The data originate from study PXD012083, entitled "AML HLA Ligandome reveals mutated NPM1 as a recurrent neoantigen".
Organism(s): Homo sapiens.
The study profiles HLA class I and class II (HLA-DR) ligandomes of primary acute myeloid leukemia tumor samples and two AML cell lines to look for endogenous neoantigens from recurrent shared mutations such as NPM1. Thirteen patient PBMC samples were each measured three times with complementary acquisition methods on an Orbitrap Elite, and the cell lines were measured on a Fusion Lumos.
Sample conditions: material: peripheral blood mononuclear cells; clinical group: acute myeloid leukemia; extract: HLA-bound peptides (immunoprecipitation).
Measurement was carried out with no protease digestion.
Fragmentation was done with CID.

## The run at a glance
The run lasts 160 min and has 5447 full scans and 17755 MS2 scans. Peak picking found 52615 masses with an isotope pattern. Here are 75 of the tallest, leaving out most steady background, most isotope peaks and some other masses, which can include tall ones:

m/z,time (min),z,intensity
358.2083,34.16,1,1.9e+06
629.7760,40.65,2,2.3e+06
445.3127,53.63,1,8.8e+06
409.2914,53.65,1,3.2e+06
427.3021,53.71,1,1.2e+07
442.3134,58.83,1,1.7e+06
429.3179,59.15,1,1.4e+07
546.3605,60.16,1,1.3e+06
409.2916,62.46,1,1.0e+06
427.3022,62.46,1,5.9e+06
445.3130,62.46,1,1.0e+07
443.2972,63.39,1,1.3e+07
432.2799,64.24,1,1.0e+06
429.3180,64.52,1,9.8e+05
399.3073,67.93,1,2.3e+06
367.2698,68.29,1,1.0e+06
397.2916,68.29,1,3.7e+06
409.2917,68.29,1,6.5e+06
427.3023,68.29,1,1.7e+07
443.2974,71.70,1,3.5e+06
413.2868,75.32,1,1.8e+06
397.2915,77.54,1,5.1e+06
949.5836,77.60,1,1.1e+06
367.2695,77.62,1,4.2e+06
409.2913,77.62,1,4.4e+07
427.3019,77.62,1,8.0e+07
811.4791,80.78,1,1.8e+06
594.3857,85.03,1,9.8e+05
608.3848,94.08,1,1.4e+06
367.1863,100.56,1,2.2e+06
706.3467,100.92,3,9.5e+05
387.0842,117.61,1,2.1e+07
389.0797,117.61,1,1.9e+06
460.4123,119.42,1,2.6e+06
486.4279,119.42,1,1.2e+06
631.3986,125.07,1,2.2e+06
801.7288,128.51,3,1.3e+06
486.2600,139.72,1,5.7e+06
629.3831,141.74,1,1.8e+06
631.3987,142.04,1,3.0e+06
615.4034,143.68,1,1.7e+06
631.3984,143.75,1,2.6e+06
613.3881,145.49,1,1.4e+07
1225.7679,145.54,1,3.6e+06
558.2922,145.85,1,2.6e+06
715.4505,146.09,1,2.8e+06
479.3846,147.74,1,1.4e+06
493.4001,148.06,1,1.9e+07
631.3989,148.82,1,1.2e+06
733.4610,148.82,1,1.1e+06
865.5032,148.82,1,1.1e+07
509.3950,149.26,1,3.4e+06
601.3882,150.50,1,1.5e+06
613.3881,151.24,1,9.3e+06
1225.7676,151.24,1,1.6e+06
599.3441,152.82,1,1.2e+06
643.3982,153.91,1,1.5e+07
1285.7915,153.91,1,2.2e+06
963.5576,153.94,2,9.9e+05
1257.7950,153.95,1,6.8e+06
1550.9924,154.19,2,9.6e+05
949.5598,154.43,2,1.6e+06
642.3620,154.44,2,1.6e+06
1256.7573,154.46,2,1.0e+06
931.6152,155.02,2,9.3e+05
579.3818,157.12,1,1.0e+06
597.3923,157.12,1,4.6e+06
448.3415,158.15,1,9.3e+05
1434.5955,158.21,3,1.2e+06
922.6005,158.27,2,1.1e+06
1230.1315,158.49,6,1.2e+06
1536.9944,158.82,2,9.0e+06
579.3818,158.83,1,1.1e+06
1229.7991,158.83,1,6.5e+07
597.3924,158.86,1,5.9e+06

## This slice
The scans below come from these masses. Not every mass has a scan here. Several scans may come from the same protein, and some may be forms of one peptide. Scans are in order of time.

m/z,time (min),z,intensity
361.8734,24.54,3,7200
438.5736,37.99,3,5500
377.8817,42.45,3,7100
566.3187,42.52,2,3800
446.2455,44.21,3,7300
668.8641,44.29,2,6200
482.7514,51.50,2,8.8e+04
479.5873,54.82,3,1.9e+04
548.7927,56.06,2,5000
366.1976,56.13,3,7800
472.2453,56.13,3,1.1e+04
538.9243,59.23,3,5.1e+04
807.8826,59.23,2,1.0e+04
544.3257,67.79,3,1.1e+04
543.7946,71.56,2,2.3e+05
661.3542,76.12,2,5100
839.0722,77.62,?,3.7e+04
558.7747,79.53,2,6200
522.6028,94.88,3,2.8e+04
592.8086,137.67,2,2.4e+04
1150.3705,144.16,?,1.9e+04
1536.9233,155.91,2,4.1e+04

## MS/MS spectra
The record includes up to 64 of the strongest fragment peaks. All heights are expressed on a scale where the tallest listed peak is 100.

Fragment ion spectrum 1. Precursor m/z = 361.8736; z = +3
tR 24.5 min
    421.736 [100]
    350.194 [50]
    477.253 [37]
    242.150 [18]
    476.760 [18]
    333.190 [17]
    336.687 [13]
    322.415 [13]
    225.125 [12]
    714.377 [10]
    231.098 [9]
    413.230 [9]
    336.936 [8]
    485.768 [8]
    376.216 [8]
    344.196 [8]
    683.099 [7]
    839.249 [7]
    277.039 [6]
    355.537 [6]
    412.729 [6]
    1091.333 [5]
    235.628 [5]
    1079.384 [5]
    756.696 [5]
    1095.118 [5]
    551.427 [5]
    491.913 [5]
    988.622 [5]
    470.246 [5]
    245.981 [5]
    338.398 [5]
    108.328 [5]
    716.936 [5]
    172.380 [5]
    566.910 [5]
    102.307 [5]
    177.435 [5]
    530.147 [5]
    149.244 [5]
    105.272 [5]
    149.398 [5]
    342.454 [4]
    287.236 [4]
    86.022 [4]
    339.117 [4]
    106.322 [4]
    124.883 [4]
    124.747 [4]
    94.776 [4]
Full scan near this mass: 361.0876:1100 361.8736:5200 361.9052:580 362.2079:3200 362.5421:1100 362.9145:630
Top hit: LQKPFHASR
Estimated probability: 95%
From: Coiled-coil domain-containing protein 22 (CCDC22, O60826)
Fragment matches: y3 (333.190), y4 (470.246), y4²⁺ (235.628), y6 (714.377), y7²⁺ (421.736), y8²⁺ (485.768), b2 (242.150), b6²⁺ (376.216), y7-H2O²⁺ (412.729), y7-NH3²⁺ (413.230), y8-H2O²⁺ (476.760), y8-NH3²⁺ (477.253), b2-NH3 (225.125)

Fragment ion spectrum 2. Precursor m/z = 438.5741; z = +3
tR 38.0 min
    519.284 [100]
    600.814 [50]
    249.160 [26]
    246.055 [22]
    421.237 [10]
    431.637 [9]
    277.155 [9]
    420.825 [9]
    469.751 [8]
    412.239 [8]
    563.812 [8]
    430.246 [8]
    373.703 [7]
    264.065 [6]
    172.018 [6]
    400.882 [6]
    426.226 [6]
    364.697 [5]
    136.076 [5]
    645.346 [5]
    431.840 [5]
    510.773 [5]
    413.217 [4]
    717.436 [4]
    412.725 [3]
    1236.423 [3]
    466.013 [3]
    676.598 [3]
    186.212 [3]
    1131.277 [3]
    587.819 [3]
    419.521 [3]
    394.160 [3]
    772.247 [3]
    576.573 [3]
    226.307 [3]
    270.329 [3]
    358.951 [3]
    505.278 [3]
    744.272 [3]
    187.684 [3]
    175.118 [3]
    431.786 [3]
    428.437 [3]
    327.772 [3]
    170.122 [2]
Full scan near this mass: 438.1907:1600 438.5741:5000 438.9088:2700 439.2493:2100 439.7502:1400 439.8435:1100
Top hit: IYVDRQLHNR
Estimated probability: 99%
From: V-type proton ATPase subunit B, brain isoform (ATP6V1B2, P21281) (or a close relative)
Fragment matches: y1 (175.118), y3 (426.226), y6²⁺ (412.239), y7²⁺ (469.751), y8²⁺ (519.284), y9²⁺ (600.814), y9³⁺ (400.882), b2 (277.155), y8-NH3²⁺ (510.773), a2 (249.160), imm. Y (136.076)

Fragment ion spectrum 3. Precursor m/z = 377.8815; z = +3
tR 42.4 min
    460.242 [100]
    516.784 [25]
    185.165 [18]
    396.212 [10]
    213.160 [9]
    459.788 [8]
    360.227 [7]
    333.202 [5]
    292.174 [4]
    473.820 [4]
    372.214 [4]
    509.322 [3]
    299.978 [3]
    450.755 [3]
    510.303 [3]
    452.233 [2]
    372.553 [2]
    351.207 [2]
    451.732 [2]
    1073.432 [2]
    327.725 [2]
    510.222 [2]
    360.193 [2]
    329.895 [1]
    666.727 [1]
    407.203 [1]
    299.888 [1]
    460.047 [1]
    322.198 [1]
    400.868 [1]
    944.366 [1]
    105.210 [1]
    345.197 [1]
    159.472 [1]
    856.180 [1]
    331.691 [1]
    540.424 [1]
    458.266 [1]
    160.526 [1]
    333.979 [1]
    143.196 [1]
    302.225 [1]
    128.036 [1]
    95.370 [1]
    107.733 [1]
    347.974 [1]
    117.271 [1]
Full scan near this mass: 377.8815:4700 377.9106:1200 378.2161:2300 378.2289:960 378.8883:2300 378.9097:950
Top hit: VLQERVMTR
Estimated probability: 99%
From: Adenosine 3'-phospho 5'-phosphosulfate transporter 1 (SLC35B2, Q8TB61)
Fragment matches: y3 (407.203), y5²⁺ (331.691), y6²⁺ (396.212), y7²⁺ (460.242), y8²⁺ (516.784), b2 (213.160), y7-NH3²⁺ (451.732), a2 (185.165)

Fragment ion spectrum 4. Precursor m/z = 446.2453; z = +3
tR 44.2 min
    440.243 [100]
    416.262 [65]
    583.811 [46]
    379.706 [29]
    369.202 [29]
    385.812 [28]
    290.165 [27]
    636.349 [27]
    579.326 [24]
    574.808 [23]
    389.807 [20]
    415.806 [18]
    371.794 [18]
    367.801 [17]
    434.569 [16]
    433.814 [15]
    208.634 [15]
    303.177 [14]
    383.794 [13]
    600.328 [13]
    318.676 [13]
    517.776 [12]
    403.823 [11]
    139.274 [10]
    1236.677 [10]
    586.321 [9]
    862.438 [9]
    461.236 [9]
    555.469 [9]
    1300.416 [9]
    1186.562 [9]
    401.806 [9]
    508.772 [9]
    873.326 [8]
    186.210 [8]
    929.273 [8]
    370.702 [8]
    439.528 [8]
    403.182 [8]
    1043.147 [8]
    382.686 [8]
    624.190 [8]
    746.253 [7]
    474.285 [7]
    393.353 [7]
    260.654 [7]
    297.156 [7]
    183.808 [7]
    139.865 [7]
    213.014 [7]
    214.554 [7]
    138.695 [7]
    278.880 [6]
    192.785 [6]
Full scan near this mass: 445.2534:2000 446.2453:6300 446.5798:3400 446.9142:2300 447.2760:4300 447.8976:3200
Top hit: AVKTAETGYIQR
Estimated probability: 99%
From: DNA-directed RNA polymerase II subunit RPB1 (POLR2A, P24928)
Fragment matches: y2 (303.177), y3 (416.262), y3²⁺ (208.634), y4 (579.326), y4²⁺ (290.165), y5 (636.349), y5²⁺ (318.676), y6²⁺ (369.202), y10²⁺ (583.811), b6 (600.328), b8²⁺ (379.706), b9²⁺ (461.236), b10²⁺ (517.776), y10-H2O²⁺ (574.808), b8-H2O²⁺ (370.702), b10-H2O²⁺ (508.772), p-H2O³⁺ (440.243), internal TAET (403.182)

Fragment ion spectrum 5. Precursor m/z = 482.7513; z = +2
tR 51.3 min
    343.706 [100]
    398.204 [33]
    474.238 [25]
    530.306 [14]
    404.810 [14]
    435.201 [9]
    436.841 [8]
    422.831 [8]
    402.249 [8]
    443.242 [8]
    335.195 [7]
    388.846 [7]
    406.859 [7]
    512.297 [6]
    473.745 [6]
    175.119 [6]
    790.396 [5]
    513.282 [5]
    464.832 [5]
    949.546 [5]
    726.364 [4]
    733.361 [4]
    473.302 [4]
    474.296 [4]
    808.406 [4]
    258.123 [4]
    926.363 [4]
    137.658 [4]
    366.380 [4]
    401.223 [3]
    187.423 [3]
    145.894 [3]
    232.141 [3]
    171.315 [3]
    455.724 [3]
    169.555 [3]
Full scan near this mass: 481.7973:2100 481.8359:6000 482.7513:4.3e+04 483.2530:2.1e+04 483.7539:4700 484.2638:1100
Top hit: YDRQGIGR
Estimated probability: 99%
From: COP9 signalosome complex subunit 6 (COPS6, Q7L5N1)
Fragment matches: y1 (175.119), y2 (232.141), y4 (402.249), y5 (530.306), y6²⁺ (343.706), y7²⁺ (401.223), b3 (435.201), b6 (733.361), b7 (790.396), y5-NH3 (513.282), y6-NH3²⁺ (335.195), p-H2O²⁺ (473.745), p-NH3²⁺ (474.238)

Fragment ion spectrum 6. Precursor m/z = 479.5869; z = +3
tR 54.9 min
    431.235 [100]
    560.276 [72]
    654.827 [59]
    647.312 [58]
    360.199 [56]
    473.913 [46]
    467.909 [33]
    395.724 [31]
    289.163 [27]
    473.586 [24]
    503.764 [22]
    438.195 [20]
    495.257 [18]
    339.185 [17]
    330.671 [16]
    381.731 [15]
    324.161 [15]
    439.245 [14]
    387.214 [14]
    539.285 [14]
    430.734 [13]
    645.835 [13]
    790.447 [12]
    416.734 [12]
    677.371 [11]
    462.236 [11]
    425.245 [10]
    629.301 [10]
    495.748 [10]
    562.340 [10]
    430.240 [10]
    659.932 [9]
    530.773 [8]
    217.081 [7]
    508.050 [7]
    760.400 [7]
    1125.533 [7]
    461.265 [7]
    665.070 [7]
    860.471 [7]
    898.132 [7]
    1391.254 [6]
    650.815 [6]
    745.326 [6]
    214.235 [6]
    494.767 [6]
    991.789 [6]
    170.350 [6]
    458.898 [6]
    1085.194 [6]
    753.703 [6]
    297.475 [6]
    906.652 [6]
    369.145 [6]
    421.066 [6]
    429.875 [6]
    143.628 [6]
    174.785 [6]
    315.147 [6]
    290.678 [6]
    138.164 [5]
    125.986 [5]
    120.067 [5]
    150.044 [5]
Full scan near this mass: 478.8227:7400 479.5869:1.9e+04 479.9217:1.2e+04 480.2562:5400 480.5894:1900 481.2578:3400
Top hit: KSKFADLSEAANR
Estimated probability: 99%
From: Vimentin (VIM, P08670)
Fragment matches: y2 (289.163), y3 (360.199), y4 (431.235), y5 (560.276), y6 (647.312), y6²⁺ (324.161), y7 (760.400), y12²⁺ (654.827), b5 (562.340), b6 (677.371), b6²⁺ (339.185), b7 (790.447), b7²⁺ (395.724), b8²⁺ (439.245), b9²⁺ (503.764), b10²⁺ (539.285), y6-H2O (629.301), y12-H2O²⁺ (645.835), b6-NH3²⁺ (330.671), b7-NH3²⁺ (387.214), b8-H2O²⁺ (430.240), b8-NH3²⁺ (430.734), b9-H2O²⁺ (494.767), b9-NH3²⁺ (495.257), b10-NH3²⁺ (530.773), p-H2O³⁺ (473.586), p-NH3³⁺ (473.913), internal SE (217.081), internal KFAD (462.236)

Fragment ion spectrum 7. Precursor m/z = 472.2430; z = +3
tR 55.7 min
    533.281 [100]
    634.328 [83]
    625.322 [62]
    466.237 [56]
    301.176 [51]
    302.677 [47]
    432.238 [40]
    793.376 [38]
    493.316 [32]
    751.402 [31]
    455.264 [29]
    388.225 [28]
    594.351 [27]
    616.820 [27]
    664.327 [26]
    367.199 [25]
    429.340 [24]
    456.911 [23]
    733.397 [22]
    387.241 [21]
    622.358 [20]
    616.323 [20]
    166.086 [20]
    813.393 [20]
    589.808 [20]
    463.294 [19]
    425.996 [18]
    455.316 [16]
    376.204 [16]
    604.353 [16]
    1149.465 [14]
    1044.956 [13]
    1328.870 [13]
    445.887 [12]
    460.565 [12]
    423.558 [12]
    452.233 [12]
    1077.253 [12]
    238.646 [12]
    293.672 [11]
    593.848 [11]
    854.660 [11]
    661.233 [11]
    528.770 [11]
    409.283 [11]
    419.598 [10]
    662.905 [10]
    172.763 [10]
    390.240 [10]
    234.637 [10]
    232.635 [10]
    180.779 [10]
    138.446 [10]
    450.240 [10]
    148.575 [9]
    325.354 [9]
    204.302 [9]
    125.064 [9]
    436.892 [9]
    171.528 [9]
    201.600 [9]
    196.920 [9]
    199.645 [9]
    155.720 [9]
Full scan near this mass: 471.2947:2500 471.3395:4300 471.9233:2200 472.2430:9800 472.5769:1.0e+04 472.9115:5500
Top hit: RFQTMEEKKAF
Estimated probability: 99%
From: Large ribosomal subunit protein uL3 (RPL3, P39023)
Fragment matches: y1 (166.086), y4 (493.316), y5 (622.358), y6 (751.402), y6²⁺ (376.204), b3 (432.238), b4 (533.281), b5 (664.327), b6 (793.376), b9²⁺ (589.808), b10²⁺ (625.322), y4-NH3²⁺ (238.646), y5-H2O (604.353), y5-H2O²⁺ (302.677), y6-H2O (733.397), y6-H2O²⁺ (367.199), b10-H2O²⁺ (616.323), p-H2O³⁺ (466.237), b10-H2O²⁺ iso1 (616.820)

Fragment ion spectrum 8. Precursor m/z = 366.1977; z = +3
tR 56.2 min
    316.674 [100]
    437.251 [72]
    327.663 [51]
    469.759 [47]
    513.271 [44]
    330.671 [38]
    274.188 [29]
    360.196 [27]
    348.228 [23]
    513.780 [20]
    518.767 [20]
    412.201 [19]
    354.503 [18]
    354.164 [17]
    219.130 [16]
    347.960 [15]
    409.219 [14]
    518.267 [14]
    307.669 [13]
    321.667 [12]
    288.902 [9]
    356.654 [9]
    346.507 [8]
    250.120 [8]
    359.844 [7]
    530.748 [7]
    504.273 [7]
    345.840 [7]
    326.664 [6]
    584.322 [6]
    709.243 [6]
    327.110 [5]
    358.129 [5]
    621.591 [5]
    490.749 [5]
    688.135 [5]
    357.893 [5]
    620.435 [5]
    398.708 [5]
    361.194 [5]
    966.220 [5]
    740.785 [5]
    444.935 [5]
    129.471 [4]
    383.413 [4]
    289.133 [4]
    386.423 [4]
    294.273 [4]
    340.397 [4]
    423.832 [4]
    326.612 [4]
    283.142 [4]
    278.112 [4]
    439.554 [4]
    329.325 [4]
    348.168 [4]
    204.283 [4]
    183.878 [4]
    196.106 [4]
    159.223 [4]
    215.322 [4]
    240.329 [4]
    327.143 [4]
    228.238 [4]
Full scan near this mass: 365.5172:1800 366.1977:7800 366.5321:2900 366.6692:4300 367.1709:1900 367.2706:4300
Top hit: ASKEPFYVR
Estimated probability: 85%
From: Unconventional myosin-Ig (MYO1G, B0I1T2)
Fragment matches: y2 (274.188), y3 (437.251), y3²⁺ (219.130), y4 (584.322), y7²⁺ (469.759), b5 (513.271), b6²⁺ (330.671), b7²⁺ (412.201), y8-H2O²⁺ (504.273), b6-H2O²⁺ (321.667), p-H2O³⁺ (360.196)

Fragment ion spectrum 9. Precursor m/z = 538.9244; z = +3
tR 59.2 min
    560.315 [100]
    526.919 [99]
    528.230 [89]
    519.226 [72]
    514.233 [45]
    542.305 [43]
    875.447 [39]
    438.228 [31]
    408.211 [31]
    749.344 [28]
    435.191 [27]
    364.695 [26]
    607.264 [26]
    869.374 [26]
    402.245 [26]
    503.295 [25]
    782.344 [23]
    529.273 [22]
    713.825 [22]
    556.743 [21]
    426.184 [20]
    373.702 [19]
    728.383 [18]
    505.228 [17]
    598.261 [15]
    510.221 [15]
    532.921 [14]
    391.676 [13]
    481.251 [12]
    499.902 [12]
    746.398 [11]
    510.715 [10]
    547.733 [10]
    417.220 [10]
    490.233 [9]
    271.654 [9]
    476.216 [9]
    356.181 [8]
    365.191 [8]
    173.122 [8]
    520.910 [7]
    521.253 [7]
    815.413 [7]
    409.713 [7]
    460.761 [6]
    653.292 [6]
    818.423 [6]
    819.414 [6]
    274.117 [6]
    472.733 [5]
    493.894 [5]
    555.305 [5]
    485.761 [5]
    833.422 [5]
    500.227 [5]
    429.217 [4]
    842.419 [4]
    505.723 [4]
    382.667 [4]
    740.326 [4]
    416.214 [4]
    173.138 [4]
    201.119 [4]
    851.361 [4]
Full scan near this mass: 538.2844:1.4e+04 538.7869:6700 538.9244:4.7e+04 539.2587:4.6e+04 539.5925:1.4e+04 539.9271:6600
Top hit: AGHQTSAESWGTGRAV
Estimated probability: 99%
From: Large ribosomal subunit protein uL4 (RPL4, P36578)
Fragment matches: y4 (402.245), y5 (503.295), y6 (560.315), y7 (746.398), y7²⁺ (373.702), y8 (833.422), y8²⁺ (417.220), b7 (653.292), b8 (782.344), b8²⁺ (391.676), b9 (869.374), b9²⁺ (435.191), b10²⁺ (528.230), b11²⁺ (556.743), b12²⁺ (607.264), b14²⁺ (713.825), b15²⁺ (749.344), y6-H2O (542.305), y6-H2O²⁺ (271.654), y7-H2O (728.383), y7-H2O²⁺ (364.695), y7-NH3²⁺ (365.191), y8-H2O (815.413), y8-H2O²⁺ (408.211), y9-H2O²⁺ (472.733), b8-H2O²⁺ (382.667), b9-H2O (851.361), b9-H2O²⁺ (426.184), b10-H2O²⁺ (519.226), b11-H2O²⁺ (547.733), b12-H2O²⁺ (598.261), p-H2O³⁺ (532.921), internal SW (274.117)

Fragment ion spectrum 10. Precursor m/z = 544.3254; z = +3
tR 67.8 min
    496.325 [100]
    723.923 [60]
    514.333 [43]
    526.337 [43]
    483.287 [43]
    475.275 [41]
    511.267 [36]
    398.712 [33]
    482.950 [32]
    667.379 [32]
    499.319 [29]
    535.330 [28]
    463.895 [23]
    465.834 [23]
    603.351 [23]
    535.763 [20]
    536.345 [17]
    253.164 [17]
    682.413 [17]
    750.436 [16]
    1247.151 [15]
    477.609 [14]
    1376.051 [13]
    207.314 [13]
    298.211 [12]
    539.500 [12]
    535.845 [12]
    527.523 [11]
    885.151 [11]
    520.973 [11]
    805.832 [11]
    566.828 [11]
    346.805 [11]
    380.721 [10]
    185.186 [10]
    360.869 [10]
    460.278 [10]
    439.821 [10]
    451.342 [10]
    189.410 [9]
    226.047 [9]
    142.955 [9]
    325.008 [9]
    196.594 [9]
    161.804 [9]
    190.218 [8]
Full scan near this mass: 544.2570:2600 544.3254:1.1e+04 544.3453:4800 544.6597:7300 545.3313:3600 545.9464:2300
Top hit: ALLQKQPPQQPAAKI
Estimated probability: 90%
From: Coiled-coil domain-containing protein 86 (CCDC86, Q9H6F5)
Fragment matches: y5 (499.319), y9²⁺ (475.275), y11²⁺ (603.351), y12²⁺ (667.379), y13²⁺ (723.923), y13³⁺ (482.950), b3 (298.211), b6 (682.413), b10²⁺ (566.828), b14²⁺ (750.436), y13³⁺ iso1 (483.287)

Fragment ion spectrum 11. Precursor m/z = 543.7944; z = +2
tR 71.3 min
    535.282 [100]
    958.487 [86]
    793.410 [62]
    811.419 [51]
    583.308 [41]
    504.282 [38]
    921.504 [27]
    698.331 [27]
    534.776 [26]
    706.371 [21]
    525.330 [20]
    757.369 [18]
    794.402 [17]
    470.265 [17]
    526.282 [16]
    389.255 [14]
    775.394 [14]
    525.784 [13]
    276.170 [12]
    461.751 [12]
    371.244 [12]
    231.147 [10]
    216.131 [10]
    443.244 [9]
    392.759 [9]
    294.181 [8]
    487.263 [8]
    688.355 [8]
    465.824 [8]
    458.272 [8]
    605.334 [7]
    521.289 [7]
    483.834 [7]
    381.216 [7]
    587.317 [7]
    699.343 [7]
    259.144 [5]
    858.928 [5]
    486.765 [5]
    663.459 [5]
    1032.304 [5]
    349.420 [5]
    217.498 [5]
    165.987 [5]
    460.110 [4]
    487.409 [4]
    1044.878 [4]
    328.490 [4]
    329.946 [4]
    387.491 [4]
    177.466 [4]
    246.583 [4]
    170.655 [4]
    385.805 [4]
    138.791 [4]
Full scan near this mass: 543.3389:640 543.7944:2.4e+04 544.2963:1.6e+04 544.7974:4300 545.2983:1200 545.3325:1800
Top hit: KFIDTTSKF
Estimated probability: 99%
From: Large ribosomal subunit protein uL3 (RPL3, P39023) (or a close relative)
Fragment matches: y2 (294.181), y3 (381.216), y5 (583.308), y6 (698.331), y7 (811.419), y8 (958.487), b2 (276.170), b3 (389.255), b4 (504.282), b5 (605.334), b6 (706.371), b7 (793.410), b8 (921.504), b2-NH3 (259.144), b3-H2O (371.244), b5-H2O (587.317), b7-H2O (775.394), p-NH3²⁺ (535.282)

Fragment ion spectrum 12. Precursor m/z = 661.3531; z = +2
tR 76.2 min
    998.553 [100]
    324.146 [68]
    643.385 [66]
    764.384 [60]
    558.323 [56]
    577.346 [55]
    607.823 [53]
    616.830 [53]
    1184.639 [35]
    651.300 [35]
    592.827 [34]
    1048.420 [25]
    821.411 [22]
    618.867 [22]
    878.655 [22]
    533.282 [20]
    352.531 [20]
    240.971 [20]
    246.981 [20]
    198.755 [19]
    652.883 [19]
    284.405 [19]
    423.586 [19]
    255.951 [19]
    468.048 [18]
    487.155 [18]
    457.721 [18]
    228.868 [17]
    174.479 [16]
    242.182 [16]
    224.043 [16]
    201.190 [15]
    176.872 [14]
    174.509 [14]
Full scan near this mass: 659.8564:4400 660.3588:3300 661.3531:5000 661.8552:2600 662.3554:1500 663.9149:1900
Top hit: HWGGNVLGPKSVA
Estimated probability: 99%
From: Large ribosomal subunit protein eL8 (RPL7A, P62424)
Fragment matches: y6 (558.323), y11 (998.553), y12 (1184.639), y12²⁺ (592.827), b2 (324.146), b6 (651.300), b7 (764.384), b8 (821.411), b12²⁺ (616.830), b12-H2O²⁺ (607.823)

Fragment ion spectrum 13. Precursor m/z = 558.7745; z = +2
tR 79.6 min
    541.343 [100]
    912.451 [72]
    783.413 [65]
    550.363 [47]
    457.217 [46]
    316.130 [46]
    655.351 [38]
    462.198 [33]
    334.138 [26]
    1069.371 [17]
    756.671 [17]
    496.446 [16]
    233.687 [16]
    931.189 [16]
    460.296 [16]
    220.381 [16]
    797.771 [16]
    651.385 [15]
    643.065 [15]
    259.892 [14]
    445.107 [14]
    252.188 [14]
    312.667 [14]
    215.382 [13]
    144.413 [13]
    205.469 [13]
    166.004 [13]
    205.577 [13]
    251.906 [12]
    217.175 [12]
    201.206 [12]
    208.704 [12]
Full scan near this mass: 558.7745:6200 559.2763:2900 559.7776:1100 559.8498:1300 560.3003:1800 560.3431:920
Top hit: RGQDVVQEW
Estimated probability: 98%
From: Microtubule-associated protein 1A (MAP1A, P78559)
Fragment matches: y2 (334.138), y3 (462.198), b4 (457.217), b6 (655.351), b7 (783.413), b8 (912.451), y2-H2O (316.130)

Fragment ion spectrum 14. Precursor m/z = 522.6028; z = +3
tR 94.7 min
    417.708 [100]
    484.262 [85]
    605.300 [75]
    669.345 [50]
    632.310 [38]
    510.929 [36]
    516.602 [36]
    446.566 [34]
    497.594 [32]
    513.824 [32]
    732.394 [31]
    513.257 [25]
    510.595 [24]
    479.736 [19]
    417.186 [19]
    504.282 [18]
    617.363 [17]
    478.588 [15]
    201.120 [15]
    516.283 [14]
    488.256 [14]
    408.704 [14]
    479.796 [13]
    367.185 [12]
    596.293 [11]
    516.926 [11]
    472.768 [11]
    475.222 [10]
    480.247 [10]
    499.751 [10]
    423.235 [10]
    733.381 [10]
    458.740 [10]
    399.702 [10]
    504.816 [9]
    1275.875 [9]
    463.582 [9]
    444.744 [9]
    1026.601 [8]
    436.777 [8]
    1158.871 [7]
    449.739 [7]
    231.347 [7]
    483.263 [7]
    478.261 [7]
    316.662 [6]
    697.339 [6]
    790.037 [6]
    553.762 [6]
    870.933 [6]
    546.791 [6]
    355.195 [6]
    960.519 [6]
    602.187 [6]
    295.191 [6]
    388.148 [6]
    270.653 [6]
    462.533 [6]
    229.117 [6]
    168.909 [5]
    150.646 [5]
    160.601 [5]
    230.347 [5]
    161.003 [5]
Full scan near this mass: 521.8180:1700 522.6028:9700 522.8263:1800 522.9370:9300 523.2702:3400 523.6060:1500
Top hit: DLKFIDTTSKFGHG
Estimated probability: 99%
From: Large ribosomal subunit protein uL3 (RPL3, P39023)
Fragment matches: y4 (417.186), y6 (632.310), y6²⁺ (316.662), y7²⁺ (367.185), y8²⁺ (417.708), y9²⁺ (475.222), y11²⁺ (605.300), y12²⁺ (669.345), y12³⁺ (446.566), y13³⁺ (484.262), b2 (229.117), b4 (504.282), b5 (617.363), b6 (732.394), y11-H2O²⁺ (596.293), b7-NH3²⁺ (408.704), b8-H2O²⁺ (458.740), a2 (201.120), p-H2O³⁺ (516.602), p-NH3³⁺ (516.926)

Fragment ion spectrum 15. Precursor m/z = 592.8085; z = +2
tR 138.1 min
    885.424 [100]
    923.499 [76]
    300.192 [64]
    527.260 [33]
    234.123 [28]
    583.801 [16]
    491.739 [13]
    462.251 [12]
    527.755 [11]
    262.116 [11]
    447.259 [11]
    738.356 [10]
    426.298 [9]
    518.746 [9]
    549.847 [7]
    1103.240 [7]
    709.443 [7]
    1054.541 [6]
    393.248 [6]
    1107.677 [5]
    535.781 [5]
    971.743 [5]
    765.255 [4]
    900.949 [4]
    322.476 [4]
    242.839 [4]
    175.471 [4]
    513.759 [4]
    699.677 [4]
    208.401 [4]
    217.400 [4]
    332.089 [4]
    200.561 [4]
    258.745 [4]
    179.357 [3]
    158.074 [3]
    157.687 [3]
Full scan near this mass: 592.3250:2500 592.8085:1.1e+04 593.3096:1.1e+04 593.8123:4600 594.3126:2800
Top hit: NFPEHIFPAL
Estimated probability: 99%
From: Actin-related protein 2 (ACTR2, P61160)
Fragment matches: y3 (300.192), y4 (447.259), y8 (923.499), y8²⁺ (462.251), y9²⁺ (535.781), b2 (262.116), b6 (738.356), b7 (885.424), b8²⁺ (491.739), b9²⁺ (527.260), b9-NH3²⁺ (518.746), a2 (234.123), p-H2O²⁺ (583.801)

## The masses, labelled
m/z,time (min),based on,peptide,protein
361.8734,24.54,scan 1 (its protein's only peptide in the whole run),LQKPFHASR,CCDC22 (rests on one peptide)
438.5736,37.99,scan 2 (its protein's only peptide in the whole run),IYVDRQLHNR,ATP6V1B2 (or a close relative) (rests on one peptide)
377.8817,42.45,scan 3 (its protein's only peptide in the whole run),VLQERVMTR,SLC35B2 (rests on one peptide)
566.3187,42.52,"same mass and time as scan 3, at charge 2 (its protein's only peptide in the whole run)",VLQERVMTR,SLC35B2 (rests on one peptide)
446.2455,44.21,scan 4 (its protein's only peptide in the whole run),AVKTAETGYIQR,POLR2A (rests on one peptide)
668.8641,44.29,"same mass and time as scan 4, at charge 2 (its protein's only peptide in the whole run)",AVKTAETGYIQR,POLR2A (rests on one peptide)
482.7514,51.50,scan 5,YDRQGIGR,COPS6
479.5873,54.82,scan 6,KSKFADLSEAANR,VIM
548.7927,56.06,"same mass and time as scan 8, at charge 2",ASKEPFYVR,MYO1G
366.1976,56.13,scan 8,ASKEPFYVR,MYO1G
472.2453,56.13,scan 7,RFQTMEEKKAF,RPL3
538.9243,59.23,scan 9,AGHQTSAESWGTGRAV,RPL4
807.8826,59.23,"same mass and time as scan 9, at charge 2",AGHQTSAESWGTGRAV,RPL4
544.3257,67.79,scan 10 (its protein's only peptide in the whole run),ALLQKQPPQQPAAKI,CCDC86 (rests on one peptide)
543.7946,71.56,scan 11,KFIDTTSKF,RPL3 (or a close relative)
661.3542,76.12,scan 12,HWGGNVLGPKSVA,RPL7A
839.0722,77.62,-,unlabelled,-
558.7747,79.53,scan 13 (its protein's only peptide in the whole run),RGQDVVQEW,MAP1A (rests on one peptide)
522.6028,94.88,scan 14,DLKFIDTTSKFGHG,RPL3
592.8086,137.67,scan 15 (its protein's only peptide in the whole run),NFPEHIFPAL,ACTR2 (rests on one peptide)
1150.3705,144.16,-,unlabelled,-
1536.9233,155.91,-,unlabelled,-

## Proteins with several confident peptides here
- Scans 7, 11 and 14: 3 peptides of Large ribosomal subunit protein uL3 (RPL3, P39023). These scans cover residues 364-388 of its 403 residues. 1 of the peptides could also come from a close relative.